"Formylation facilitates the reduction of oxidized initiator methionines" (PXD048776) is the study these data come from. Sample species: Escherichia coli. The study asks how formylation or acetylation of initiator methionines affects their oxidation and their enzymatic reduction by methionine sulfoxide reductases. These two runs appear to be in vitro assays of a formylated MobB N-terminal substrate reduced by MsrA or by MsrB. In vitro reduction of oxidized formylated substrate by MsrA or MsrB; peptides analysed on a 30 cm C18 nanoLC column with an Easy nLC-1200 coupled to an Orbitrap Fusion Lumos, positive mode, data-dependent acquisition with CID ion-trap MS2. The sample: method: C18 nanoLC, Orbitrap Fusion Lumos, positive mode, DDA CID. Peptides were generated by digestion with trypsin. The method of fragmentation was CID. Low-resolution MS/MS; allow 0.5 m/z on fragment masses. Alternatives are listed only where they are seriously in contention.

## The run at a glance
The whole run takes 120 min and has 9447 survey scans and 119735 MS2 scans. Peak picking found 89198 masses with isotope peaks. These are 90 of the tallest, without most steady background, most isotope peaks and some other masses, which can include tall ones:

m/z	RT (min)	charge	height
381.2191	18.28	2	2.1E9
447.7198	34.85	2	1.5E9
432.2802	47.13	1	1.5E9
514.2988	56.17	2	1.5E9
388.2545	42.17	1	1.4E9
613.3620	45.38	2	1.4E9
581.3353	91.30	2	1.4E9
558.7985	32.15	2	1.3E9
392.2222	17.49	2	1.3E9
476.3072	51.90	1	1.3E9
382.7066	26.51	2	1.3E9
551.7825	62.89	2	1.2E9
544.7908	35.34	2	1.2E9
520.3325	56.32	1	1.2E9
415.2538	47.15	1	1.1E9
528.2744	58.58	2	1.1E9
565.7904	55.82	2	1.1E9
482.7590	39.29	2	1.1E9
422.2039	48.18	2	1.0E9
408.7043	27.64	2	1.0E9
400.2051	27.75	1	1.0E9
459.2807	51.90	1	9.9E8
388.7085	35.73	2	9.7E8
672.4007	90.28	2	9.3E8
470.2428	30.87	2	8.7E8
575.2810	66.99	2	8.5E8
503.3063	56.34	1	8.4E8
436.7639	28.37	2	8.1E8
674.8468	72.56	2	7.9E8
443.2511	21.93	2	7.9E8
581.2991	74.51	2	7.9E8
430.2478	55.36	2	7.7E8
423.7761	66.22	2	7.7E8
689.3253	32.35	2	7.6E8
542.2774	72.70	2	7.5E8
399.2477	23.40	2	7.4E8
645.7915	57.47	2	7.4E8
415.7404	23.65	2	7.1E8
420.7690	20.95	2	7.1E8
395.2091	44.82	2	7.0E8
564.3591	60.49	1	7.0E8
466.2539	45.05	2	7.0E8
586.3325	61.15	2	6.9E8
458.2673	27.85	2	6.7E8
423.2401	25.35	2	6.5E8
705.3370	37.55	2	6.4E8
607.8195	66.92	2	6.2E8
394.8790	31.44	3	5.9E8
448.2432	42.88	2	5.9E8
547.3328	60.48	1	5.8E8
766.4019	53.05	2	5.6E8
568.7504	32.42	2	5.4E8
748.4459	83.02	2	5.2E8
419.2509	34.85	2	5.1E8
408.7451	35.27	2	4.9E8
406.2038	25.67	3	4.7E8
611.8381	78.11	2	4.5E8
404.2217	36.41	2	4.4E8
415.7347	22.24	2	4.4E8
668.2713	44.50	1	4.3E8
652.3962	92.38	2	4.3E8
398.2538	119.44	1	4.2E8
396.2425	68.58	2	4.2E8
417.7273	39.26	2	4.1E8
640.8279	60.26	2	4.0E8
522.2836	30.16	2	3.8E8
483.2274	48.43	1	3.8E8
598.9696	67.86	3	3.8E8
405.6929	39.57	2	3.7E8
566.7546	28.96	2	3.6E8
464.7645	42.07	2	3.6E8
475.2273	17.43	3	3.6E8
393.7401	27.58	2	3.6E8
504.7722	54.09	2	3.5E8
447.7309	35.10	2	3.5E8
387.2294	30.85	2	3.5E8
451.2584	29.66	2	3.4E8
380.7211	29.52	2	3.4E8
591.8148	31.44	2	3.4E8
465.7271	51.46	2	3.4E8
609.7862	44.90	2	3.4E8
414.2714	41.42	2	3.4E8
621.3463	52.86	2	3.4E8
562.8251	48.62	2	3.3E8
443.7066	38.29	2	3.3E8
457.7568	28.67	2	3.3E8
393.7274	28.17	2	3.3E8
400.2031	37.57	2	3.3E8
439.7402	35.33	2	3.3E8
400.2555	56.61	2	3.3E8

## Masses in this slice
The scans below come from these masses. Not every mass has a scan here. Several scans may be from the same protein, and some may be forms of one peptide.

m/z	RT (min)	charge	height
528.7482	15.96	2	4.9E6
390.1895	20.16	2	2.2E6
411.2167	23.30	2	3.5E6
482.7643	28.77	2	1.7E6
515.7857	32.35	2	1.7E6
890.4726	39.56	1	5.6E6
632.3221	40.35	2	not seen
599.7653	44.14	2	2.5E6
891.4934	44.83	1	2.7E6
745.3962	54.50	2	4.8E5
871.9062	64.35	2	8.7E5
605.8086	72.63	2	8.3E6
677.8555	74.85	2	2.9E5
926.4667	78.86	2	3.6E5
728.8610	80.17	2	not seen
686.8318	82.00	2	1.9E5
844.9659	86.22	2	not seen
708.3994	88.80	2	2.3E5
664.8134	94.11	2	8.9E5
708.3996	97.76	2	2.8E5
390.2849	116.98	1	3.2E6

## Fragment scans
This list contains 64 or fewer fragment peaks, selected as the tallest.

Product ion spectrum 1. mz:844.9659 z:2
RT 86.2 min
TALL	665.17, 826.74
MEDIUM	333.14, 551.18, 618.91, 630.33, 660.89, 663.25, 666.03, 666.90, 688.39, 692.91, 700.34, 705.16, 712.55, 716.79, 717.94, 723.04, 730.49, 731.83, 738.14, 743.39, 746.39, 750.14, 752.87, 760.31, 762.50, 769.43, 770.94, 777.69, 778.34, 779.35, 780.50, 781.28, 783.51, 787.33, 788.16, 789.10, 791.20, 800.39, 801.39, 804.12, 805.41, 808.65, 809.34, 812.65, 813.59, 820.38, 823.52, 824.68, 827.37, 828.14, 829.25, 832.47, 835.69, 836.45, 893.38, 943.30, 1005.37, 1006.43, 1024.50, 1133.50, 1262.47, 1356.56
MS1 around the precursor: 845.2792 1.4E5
Assignments: y3 +SVK at 333.14, y5 +M(ox)A at 551.18, y6 +N at 665.17, y7 +L at 778.34, y9 +NL at 1005.37, y10 +Q at 1133.50, y11 +E at 1262.47, y12 2+ +L at 688.39, y13 2+ +S at 731.83, b9 at 1024.50, b12 +NM(ox)A at 1356.56, y7-H2O at 760.31, b8-H2O at 893.38, y6 isotope at 666.03
Possible identities: {"ILSLEQNLLNM(ox)ASVK": 0.99}
Source protein: Lipopolysaccharide core heptose(I) kinase WaaP (waaP, P25741)

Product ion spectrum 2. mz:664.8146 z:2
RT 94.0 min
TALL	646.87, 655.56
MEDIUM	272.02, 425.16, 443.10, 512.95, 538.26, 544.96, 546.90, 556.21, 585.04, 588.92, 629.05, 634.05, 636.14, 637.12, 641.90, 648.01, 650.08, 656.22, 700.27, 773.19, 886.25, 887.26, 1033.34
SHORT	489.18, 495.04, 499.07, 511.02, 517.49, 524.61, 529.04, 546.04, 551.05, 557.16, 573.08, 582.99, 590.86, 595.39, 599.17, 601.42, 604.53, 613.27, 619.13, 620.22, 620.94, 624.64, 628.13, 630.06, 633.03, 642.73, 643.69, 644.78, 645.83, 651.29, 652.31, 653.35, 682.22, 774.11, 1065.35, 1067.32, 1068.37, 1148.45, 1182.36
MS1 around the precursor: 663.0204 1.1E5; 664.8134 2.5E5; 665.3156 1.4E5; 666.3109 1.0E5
Assignments: y4 at 629.05, y6 +GS at 773.19, y7 +I at 886.25, b5 at 556.21, b6 +G at 613.27, b7 +S at 700.27, b9 +WM(ox) at 1033.34, y9-H2O at 1068.37, y10-NH3 at 1182.36, b4-H2O at 425.16, b5-H2O at 538.26, b7-H2O at 682.22, b4 or y3 at 443.10, precursor-H2O 2+ at 655.56, b5 isotope at 557.16, y4 isotope at 630.06, y6 isotope at 774.11, y7 isotope at 887.26
Possible identities: {"ELTVIGSWM(ox)NY": 0.90, "ELTVIGSW(ox)MNY": 0.05}
Source protein: Galactitol 1-phosphate 5-dehydrogenase (gatD, P0A9S4)

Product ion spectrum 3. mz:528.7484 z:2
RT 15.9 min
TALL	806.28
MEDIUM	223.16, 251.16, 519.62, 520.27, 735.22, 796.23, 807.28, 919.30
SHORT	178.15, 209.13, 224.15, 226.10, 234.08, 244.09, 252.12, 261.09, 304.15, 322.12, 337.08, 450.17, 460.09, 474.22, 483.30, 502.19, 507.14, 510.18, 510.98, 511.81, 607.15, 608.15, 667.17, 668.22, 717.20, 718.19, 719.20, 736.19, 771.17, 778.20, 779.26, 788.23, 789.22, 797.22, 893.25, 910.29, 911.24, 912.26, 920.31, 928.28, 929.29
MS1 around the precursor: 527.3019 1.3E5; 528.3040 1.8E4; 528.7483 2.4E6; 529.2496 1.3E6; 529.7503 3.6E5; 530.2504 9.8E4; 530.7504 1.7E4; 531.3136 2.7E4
Assignments: y2 +NK at 261.09, y5 +GC(cam)E at 607.15, y6 +Q at 735.22, y7 +A at 806.28, y8 +L at 919.30, b2 +HL at 251.16, b3 +A at 322.12, b4 +Q at 450.17, b6 +GC(cam) at 667.17, b7 +E at 796.23, b8 +N at 910.29, y6-NH3 at 718.19, y7-NH3 at 789.22, a2 at 223.16, b3-H2O or y5 2+ at 304.15, precursor-H2O 2+ at 519.62, y5 isotope at 608.15, b6 isotope at 668.22, y6-NH3 isotope at 719.20, y6 isotope at 736.19, b7 isotope at 797.22, y7 isotope at 807.28, y8 isotope at 920.31
Possible identities: {"HLAQGC(cam)ENK": 0.99}
Source protein: Galactitol 1-phosphate 5-dehydrogenase (gatD, P0A9S4)

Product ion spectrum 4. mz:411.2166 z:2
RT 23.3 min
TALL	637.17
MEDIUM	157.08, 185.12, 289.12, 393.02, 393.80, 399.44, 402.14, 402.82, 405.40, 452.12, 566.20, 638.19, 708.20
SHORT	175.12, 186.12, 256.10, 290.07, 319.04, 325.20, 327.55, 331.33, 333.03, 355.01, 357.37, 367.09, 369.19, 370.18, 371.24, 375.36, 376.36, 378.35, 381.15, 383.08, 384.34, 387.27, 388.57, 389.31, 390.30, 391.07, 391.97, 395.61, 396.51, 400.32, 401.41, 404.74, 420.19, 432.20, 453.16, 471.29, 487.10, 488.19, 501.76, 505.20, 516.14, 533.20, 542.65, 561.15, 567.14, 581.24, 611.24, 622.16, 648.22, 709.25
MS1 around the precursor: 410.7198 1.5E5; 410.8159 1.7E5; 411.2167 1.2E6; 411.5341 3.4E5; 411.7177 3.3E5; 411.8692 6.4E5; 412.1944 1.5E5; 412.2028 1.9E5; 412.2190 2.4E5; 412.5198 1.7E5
Assignments: y1 +R at 175.12, y3 +GG at 289.12, y4 +Y at 452.12, y5 +N at 566.20, y6 +A at 637.17, y7 +A at 708.20, b2 +IA at 185.12, b3 +A at 256.10, b4 +N at 370.18, b5 +Y at 533.20, b5-NH3 at 516.14, a2 or y1-H2O at 157.08, precursor-H2O 2+ at 402.14, y4 isotope at 453.16, y5 isotope at 567.14, y6 isotope at 638.19, y7 isotope at 709.25
Possible identities: {"IAANYGGR": 0.99}
Source protein: Ditrans,polycis-undecaprenyl-diphosphate synthase ((2E,6E)-farnesyl-diphosphate specific) (uppS, P60474)

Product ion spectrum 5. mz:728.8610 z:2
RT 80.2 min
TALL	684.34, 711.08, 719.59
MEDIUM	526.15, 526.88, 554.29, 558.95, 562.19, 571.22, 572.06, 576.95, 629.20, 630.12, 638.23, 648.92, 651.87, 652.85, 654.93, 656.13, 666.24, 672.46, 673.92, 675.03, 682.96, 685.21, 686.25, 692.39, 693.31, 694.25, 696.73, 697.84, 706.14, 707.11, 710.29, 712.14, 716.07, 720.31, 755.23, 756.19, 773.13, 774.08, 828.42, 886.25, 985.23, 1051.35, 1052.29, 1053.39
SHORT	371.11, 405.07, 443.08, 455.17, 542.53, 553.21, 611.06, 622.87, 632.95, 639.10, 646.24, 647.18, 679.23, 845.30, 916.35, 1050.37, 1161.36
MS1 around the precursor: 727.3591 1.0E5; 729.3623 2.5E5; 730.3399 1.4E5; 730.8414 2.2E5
Relative to scan 2, this peptide measures about 128.09 Da heavier. The peaks in common include that scan's y4, y6 and y7. Moved by the same mass: scan 2's b5 to 684.34 (b6 here), b7 to 828.42 (b8 here).
Assignments: y3 +M(ox)NY at 443.08, y4 +W at 629.20, y5 +S at 716.07, y6 +G at 773.13, y7 +I at 886.25, y8 +V at 985.23, b3 +KEL at 371.11, b5 +TV at 571.22, b6 +I at 684.34, b8 +GS at 828.42, b11 2+ +WM(ox)N at 638.23, y6-NH3 at 756.19, b4-NH3 at 455.17, b5-H2O at 553.21, b5-NH3 at 554.29, b6-H2O at 666.24, precursor-H2O 2+ at 719.59, b5 isotope at 572.06, b6 isotope at 685.21, y6 isotope at 774.08
Possible identities: {"KELTVIGSWM(ox)NY": 0.95}
Source protein: Galactitol 1-phosphate 5-dehydrogenase (gatD, P0A9S4)

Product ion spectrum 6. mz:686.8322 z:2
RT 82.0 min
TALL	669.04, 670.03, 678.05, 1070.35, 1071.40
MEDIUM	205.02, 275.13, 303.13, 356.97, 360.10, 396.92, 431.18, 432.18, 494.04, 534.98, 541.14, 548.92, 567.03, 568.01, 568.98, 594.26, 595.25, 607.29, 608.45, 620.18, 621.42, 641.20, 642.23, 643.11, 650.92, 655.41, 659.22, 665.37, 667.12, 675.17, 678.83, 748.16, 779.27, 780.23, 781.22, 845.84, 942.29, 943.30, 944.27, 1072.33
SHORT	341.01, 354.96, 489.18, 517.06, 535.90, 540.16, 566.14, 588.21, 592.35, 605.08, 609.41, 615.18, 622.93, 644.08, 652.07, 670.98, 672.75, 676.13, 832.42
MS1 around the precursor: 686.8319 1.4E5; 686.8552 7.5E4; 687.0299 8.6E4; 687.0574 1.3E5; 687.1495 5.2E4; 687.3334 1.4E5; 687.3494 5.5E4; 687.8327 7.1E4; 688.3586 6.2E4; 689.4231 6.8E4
Assignments: y4 at 494.04, y5 +L at 607.29, y7 +TA at 779.27, y8 +Y at 942.29, y10 +GA at 1070.35, y11 2+ +I at 592.35, b2 +(+26)-YI at 303.13, b3 +G at 360.10, b4 +A at 431.18, b5 +Y at 594.26, a2 at 275.13, a5 at 566.14, precursor-H2O 2+ at 678.05, y10 isotope at 1071.40
Possible identities: {"(+26)-YIGAYTALM(ox)DGR": 0.85}
Source protein: Acetate kinase (ackA, P0A6A5)

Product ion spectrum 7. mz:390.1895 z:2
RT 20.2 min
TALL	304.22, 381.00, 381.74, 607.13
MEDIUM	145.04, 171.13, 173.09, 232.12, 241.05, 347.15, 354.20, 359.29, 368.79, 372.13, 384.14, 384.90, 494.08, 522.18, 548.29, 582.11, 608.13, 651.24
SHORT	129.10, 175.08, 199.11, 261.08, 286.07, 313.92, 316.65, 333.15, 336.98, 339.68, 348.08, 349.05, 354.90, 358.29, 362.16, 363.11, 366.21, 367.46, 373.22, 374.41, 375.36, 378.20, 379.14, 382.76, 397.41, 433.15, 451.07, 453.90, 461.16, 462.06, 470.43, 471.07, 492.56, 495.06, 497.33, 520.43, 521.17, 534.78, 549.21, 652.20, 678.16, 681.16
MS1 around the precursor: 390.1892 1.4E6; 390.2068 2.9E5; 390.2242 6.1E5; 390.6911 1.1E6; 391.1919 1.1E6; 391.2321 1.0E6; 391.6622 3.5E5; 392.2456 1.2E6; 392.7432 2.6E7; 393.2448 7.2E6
Assignments: y1 +R at 175.08, y2 +G at 232.12, y3 +D at 347.15, y4 +M(ox) at 494.08, y5 +L at 607.13, y5 2+ at 304.22, y6 2+ +A at 339.68, b2 +TA at 173.09, b3 +L at 286.07, b4 +M(ox) at 433.15, b5 +D at 548.29, a2 at 145.04, precursor-H2O 2+ at 381.00, y4 isotope at 495.06, b5 isotope at 549.21, y5 isotope at 608.13
Possible identities: {"TALM(ox)DGR": 0.99}
Source protein: Acetate kinase (ackA, P0A6A5)

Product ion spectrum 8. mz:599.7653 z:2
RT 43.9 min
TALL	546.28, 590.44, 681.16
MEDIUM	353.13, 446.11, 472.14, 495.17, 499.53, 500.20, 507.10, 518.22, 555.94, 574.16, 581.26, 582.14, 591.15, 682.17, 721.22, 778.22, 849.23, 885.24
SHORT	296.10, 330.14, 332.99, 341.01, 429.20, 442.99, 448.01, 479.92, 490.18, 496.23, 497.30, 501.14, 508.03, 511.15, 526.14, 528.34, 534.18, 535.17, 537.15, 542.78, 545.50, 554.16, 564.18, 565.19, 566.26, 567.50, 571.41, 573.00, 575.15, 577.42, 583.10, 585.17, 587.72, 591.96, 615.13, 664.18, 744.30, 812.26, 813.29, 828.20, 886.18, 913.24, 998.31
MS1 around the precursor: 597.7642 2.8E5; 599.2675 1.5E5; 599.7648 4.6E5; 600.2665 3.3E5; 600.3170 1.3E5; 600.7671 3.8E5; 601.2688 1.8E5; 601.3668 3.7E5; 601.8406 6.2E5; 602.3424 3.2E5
Assignments: y5 at 681.16, y6 +F at 828.20, y7 +G at 885.24, y8 +L at 998.31, y8 2+ at 499.53, b5 at 518.22, b6 +P at 615.13, b7 +M(diox) at 778.22, y5-NH3 at 664.18, b3-H2O at 296.10, b4-H2O at 353.13, a5 at 490.18, precursor-H2O 2+ at 590.44, y5 isotope at 682.17, y7 isotope at 886.18
Possible identities: {"EALGFPM(diox)C(cam)NK": 0.90}
Source protein: Glycine--tRNA ligase alpha subunit (glyQ, P00960)

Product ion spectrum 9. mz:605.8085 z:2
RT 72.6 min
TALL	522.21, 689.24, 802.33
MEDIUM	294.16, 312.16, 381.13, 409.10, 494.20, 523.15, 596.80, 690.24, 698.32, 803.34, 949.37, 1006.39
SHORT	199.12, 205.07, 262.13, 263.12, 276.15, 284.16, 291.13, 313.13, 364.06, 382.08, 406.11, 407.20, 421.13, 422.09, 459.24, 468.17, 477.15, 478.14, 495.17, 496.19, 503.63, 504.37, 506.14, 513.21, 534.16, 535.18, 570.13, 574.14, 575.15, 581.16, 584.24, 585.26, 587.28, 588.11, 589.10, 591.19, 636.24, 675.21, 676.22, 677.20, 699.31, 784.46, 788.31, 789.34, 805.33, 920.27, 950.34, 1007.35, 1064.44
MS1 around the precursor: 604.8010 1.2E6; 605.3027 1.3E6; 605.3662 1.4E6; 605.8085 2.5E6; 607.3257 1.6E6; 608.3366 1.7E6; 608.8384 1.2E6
Assignments: y3 +GSK at 291.13, y4 +D at 406.11, y7 +SPV at 689.24, y8 +I at 802.33, y9 +F at 949.37, y10 +G at 1006.39, y10 2+ at 503.63, b2 +GF at 205.07, b3 +G at 262.13, b4 +F at 409.10, b5 +I at 522.21, b8 +SPV at 805.33, b9 +D at 920.27, b11 +GS at 1064.44, y6-H2O at 584.24, b6-H2O at 591.19, a4 at 381.13, a5 at 494.20, precursor-H2O 2+ at 596.80, b5 isotope at 523.15, y7 isotope at 690.24, y8 isotope at 803.34, y9 isotope at 950.34, y10 isotope at 1007.35
Possible identities: {"GFGFISPVDGSK": 0.99}
Source protein: Cold shock-like protein CspB (cspB, P36995)

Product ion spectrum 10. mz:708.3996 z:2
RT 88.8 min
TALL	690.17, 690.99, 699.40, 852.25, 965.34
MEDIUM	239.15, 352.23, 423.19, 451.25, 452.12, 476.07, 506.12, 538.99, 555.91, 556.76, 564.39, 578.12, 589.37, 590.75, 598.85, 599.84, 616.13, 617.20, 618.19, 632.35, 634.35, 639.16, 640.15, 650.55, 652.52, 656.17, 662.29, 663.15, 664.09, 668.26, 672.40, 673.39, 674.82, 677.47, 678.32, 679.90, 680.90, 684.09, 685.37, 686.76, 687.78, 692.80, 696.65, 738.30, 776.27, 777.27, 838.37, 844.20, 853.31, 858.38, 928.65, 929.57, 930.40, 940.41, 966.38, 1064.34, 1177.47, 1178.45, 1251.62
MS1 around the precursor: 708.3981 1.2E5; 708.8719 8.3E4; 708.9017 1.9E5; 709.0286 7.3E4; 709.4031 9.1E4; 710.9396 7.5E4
Assignments: y6 at 578.12, y7 +C(cam) at 738.30, y8 +N at 852.25, y9 +L at 965.34, y10 +V at 1064.34, y11 +L at 1177.47, y11 2+ at 589.37, b2 +(+26)-LV at 239.15, b3 +L at 352.23, b4 +V at 451.25, b5 +L at 564.39, b6 +N at 678.32, b7 +C(cam) at 838.37, b12-H2O at 1251.62, a4 at 423.19, precursor-H2O 2+ at 699.40, b4 isotope at 452.12, y8 isotope at 853.31, y9 isotope at 966.38, y11 isotope at 1178.45
Possible identities: {"(+26)-LVLVLNC(cam)GSSSLK": 0.85}
Source protein: Acetate kinase (ackA, P0A6A5)

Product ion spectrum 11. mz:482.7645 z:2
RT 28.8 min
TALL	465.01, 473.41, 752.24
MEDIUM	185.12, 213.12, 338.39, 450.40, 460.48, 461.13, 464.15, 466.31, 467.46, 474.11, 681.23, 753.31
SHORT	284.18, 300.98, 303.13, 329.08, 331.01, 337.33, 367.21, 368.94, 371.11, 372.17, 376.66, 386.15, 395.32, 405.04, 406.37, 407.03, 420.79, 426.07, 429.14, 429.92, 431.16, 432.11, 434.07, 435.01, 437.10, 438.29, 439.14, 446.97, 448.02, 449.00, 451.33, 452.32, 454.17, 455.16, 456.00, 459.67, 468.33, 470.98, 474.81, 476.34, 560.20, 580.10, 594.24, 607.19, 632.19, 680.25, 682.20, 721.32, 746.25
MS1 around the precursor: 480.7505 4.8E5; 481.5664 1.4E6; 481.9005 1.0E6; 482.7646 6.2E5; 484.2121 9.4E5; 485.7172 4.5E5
Assignments: y3 +AGR at 303.13, y4 +Q at 431.16, y5 +Y at 594.24, y6 +S at 681.23, y7 +A at 752.24, b2 +LV at 213.12, b3 +A at 284.18, b4 +S at 371.11, a2 at 185.12, precursor-H2O 2+ at 473.41, y6 isotope at 682.20, y7 isotope at 753.31
Possible identities: {"LVASYQAGR": 0.99}
Source protein: DNA polymerase III subunit delta' (holB, P28631)

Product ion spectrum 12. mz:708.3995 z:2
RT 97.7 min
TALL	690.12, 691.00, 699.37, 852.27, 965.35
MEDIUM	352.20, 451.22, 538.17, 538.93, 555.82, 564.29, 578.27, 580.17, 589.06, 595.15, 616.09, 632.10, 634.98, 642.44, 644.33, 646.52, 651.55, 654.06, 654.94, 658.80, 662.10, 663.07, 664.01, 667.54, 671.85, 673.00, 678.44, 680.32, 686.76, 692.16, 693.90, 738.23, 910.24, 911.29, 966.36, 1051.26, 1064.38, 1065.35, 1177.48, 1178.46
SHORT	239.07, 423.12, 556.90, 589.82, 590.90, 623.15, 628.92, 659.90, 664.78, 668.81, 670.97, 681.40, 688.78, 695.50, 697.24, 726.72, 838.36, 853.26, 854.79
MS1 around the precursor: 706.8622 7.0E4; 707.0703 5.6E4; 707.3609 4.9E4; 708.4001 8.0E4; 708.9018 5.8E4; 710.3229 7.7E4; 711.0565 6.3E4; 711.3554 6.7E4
Same precursor as scan 10, but 9 min later. The peaks in common include that scan's b6, b7, y6, y7, y8, y9, y10 and y11.
Assignments: y6 at 578.27, y7 +C(cam) at 738.23, y8 +N at 852.27, y9 +L at 965.35, y10 +V at 1064.38, y11 +L at 1177.48, b2 +(+26)-LV at 239.07, b3 +L at 352.20, b4 +V at 451.22, b5 +L at 564.29, b6 +N at 678.44, b7 +C(cam) at 838.36, precursor-H2O 2+ at 699.37, y8 isotope at 853.26, y9 isotope at 966.36, y10 isotope at 1065.35, y11 isotope at 1178.46
Possible identities: {"(+26)-LVLVLNC(cam)GSSSLK": 0.80}
Source protein: Acetate kinase (ackA, P0A6A5), if the peptide is right

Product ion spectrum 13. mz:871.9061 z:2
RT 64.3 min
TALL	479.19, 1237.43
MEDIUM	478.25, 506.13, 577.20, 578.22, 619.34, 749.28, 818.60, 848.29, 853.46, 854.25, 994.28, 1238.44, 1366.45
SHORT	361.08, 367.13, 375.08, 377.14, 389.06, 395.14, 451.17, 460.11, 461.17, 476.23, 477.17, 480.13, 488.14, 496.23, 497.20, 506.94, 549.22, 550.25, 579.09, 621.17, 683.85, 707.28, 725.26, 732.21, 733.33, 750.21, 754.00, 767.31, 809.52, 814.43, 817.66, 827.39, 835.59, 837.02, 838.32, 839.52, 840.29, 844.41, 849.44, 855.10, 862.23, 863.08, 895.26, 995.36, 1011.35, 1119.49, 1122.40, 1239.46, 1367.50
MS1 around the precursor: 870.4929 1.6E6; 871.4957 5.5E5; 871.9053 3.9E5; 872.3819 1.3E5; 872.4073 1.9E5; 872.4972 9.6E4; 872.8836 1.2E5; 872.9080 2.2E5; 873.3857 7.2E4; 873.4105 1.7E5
Assignments: y4 at 550.25, y5 +A at 621.17, y6 +Q at 749.28, y7 +V at 848.29, y8 +Y at 1011.35, y10 +PE at 1237.43, y10 2+ at 619.34, y11 +E at 1366.45, y11 2+ at 683.85, y12 2+ +V at 733.33, b4 at 377.14, b5 +E at 506.13, b8 +PEY at 895.26, b9 +V at 994.28, y8-H2O 2+ at 497.20, b5-H2O at 488.14, precursor-H2O 2+ at 863.08, b5 isotope at 506.94, y6 isotope at 750.21, y7 isotope at 849.44, b9 isotope at 995.36, y10 isotope at 1238.44, y11 isotope at 1367.50
Possible identities: {"GGYVEPEYVQAM(ox)LDR": 0.99}
Source protein: PTS system mannitol-specific EIICBA component (mtlA, P00550)

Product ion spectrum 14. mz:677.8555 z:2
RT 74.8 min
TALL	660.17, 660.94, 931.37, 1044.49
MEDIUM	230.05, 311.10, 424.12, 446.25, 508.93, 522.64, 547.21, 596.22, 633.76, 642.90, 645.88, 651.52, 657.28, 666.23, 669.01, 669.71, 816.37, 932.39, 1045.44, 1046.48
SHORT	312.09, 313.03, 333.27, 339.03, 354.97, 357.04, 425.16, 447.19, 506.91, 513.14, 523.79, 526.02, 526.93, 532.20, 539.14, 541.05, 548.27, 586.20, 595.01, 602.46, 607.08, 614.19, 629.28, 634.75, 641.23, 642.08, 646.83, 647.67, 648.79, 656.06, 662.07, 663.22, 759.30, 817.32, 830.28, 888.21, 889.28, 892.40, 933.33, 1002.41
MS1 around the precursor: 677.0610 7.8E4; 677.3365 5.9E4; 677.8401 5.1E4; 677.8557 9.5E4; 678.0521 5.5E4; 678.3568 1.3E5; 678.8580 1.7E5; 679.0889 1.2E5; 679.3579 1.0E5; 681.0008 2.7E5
Assignments: y3 +ASR at 333.27, y4 +L at 446.25, y5 +T at 547.21, y6 +L at 660.17, y7 +V at 759.30, y8 +G at 816.37, y9 +N(deam) at 931.37, y10 +I at 1044.49, y10 2+ at 522.64, b2 +YM(ox) at 311.10, b3 +I at 424.12, b4 +N(deam) at 539.14, b5 +G at 596.22, b8-NH3 at 892.40, precursor-H2O 2+ at 669.01, y5 isotope at 548.27, y8 isotope at 817.32, y9 isotope at 932.39, y10 isotope at 1045.44
Possible identities: {"YM(ox)IN(deam)GVLTLASR": 0.99}
Source protein: UPF0053 inner membrane protein YoaE (yoaE, P0AEC2)

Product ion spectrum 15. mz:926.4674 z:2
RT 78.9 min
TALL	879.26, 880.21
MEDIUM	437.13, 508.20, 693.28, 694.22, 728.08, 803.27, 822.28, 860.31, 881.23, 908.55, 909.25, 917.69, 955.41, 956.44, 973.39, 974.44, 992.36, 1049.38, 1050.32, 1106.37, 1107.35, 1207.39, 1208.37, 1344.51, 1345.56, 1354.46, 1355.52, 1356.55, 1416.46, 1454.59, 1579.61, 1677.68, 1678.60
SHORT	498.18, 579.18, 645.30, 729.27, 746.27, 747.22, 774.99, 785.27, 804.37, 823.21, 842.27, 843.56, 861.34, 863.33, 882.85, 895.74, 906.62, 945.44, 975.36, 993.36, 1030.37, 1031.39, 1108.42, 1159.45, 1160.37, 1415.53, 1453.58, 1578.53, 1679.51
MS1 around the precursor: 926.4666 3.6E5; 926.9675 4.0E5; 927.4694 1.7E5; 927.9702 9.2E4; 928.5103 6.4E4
Assignments: y3 +M(diox)VR at 437.13, y4 +A at 508.20, y5 +A at 579.18, y6 +N at 693.28, y7 +E at 822.28, y8 +G at 879.26, y9 +I at 992.36, y10 +G at 1049.38, y11 +G at 1106.37, y12 +T at 1207.39, y13 +F at 1354.46, y14 +V at 1453.58, b5 at 498.18, b6 +F at 645.30, b7 +T at 746.27, b8 +G at 803.27, b9 +G at 860.31, b10 +I at 973.39, b11 +G at 1030.37, b12 +E at 1159.45, b14 +NA at 1344.51, b15 +A at 1415.53, b16 +M(diox) at 1578.53, b17 +V at 1677.68, y10-H2O at 1031.39, b8-H2O at 785.27, b9-H2O at 842.27, b10-H2O at 955.41, a10 at 945.44, precursor-H2O 2+ at 917.69, y6 isotope at 694.22, y7 isotope at 823.21, y8 isotope at 880.21, b10 isotope at 974.44, y9 isotope at 993.36, y10 isotope at 1050.32, y11 isotope at 1107.35, b14 isotope at 1345.56, y13 isotope at 1355.52
Possible identities: {"LDAVVFTGGIGENAAM(diox)VR": 0.85}
Source protein: Acetate kinase (ackA, P0A6A5)

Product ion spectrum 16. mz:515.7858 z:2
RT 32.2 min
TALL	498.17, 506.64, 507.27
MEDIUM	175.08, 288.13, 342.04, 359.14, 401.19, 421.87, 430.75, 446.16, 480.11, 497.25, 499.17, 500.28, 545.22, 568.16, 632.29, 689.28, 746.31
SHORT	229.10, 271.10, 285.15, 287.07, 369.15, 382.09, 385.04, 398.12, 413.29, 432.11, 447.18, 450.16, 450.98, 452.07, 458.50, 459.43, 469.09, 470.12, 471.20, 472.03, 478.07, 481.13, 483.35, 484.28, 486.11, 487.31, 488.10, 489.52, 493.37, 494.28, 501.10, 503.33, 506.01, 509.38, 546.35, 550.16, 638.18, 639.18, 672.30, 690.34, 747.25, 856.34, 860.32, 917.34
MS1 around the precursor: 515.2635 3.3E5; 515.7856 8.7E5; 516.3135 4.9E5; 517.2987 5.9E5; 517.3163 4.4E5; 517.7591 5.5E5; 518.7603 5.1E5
Assignments: y1 +R at 175.08, y2 +I at 288.13, y3 +A at 359.14, y4 +S at 446.16, y5 +V at 545.22, y6 +S at 632.29, y7 +G at 689.28, y8 +G at 746.31, y9 +N at 860.32, y9 2+ at 430.75, y10 +G at 917.34, y10 2+ at 459.43, b3 +LGN at 285.15, b4 +G at 342.04, b6 +GS at 486.11, b10 at 856.34, y2-NH3 at 271.10, b5-NH3 at 382.09, b6-NH3 at 469.09, b7-NH3 at 568.16, precursor-H2O 2+ at 506.64, y4 isotope at 447.18, y5 isotope at 546.35, y7 isotope at 690.34, y8 isotope at 747.25
Possible identities: {"LGNGGSVSAIR": 0.99}
Source protein: Acetate kinase (ackA, P0A6A5)

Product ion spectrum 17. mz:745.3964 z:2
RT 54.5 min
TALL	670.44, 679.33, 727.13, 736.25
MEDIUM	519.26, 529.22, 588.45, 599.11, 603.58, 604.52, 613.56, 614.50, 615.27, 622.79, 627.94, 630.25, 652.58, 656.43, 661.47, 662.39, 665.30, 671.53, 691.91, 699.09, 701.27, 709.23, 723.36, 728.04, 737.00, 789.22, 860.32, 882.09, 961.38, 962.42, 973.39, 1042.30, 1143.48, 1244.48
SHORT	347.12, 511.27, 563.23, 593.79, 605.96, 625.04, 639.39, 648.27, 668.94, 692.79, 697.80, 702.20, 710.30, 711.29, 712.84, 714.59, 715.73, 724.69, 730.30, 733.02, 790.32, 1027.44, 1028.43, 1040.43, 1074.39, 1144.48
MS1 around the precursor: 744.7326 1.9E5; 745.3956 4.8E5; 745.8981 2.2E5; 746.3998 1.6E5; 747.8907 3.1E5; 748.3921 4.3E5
Assignments: y3 +TLN at 347.12, y8 at 789.22, y9 +A at 860.32, y10 +T at 961.38, y11 +L at 1074.39, b5 at 529.22, b6 +T at 630.25, b7 +A at 701.27, b10 +GNT at 973.39, b12 +GL at 1143.48, b13 +T at 1244.48, b13 2+ at 622.79, b14 2+ +L at 679.33, b5-H2O at 511.27, a8 at 730.30, precursor-H2O 2+ at 736.25, b7 isotope at 702.20, y8 isotope at 790.32, y10 isotope at 962.42, b12 isotope at 1144.48
Possible identities: {"KSEALTAGNTGLTLN": 0.99}
Source protein: Ditrans,polycis-undecaprenyl-diphosphate synthase ((2E,6E)-farnesyl-diphosphate specific) (uppS, P60474)

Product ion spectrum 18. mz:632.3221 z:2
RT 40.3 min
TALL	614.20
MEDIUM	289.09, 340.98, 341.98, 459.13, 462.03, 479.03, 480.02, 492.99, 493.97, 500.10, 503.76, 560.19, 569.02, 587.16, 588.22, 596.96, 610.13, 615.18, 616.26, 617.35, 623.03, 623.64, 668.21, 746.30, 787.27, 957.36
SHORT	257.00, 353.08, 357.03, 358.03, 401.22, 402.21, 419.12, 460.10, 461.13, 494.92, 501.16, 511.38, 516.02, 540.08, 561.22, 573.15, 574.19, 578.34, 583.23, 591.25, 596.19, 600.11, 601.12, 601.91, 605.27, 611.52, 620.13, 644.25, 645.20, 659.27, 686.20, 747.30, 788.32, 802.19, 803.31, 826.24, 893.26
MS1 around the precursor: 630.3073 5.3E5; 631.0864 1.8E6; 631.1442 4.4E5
Assignments: y2 +NR at 289.09, y3 +I at 402.21, y4 +G at 459.13, y5 +T at 560.19, y6 +V at 659.27, y7 +S at 746.30, y8 +M(ox) at 893.26, y9 2+ +L at 503.76, b5 at 605.27, b3-H2O at 353.08, b4-H2O at 500.10, b5-H2O at 587.16, b5-NH3 at 588.22, b6-H2O at 686.20, b7-H2O at 787.27, b9-H2O at 957.36, precursor-H2O 2+ at 623.03, y5 isotope at 561.22, y7 isotope at 747.30
Possible identities: {"EQLM(ox)SVTGINR": 0.99}
Source protein: DNA polymerase III subunit delta' (holB, P28631)

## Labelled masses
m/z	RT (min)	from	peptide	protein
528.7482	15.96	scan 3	HLAQGC(cam)ENK	gatD
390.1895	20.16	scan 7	TALM(ox)DGR	ackA
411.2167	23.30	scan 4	IAANYGGR	uppS
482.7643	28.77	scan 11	LVASYQAGR	holB
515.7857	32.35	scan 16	LGNGGSVSAIR	ackA
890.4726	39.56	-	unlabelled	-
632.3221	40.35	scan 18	EQLM(ox)SVTGINR	holB
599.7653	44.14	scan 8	EALGFPM(diox)C(cam)NK	glyQ
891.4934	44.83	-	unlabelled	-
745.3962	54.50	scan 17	KSEALTAGNTGLTLN	uppS
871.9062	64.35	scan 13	GGYVEPEYVQAM(ox)LDR	mtlA
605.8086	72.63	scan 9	GFGFISPVDGSK	cspB
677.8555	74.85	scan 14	YM(ox)IN(deam)GVLTLASR	yoaE
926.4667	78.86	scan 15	LDAVVFTGGIGENAAM(diox)VR	ackA
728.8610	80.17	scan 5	KELTVIGSWM(ox)NY	gatD
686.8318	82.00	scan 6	(+26)-YIGAYTALM(ox)DGR	ackA
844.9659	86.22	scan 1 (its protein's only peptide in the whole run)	ILSLEQNLLNM(ox)ASVK	waaP (rests on one peptide)
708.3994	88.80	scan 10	(+26)-LVLVLNC(cam)GSSSLK	ackA
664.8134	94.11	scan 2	ELTVIGSWM(ox)NY (site uncertain)	gatD
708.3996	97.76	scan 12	(+26)-LVLVLNC(cam)GSSSLK (uncertain)	ackA, if the peptide is right
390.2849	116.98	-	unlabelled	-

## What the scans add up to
- Scans 2, 3 and 5: 3 peptides of Galactitol 1-phosphate 5-dehydrogenase (gatD, P0A9S4). These scans cover residues 154-162 and 279-290 of its 346 residues.
- Scans 4 and 17: 2 peptides of Ditrans,polycis-undecaprenyl-diphosphate synthase ((2E,6E)-farnesyl-diphosphate specific) (uppS, P60474). These scans cover residues 126-148 of its 253 residues.
- Scans 6, 7, 10, 15 and 16: 5 peptides of Acetate kinase (ackA, P0A6A5). These scans cover residues 5-17, 211-221 and 313-342 of its 400 residues. Scan 12 may belong here too.
- Scans 11 and 18: 2 peptides of DNA polymerase III subunit delta' (holB, P28631). These scans cover residues 14-22 and 298-308 of its 334 residues.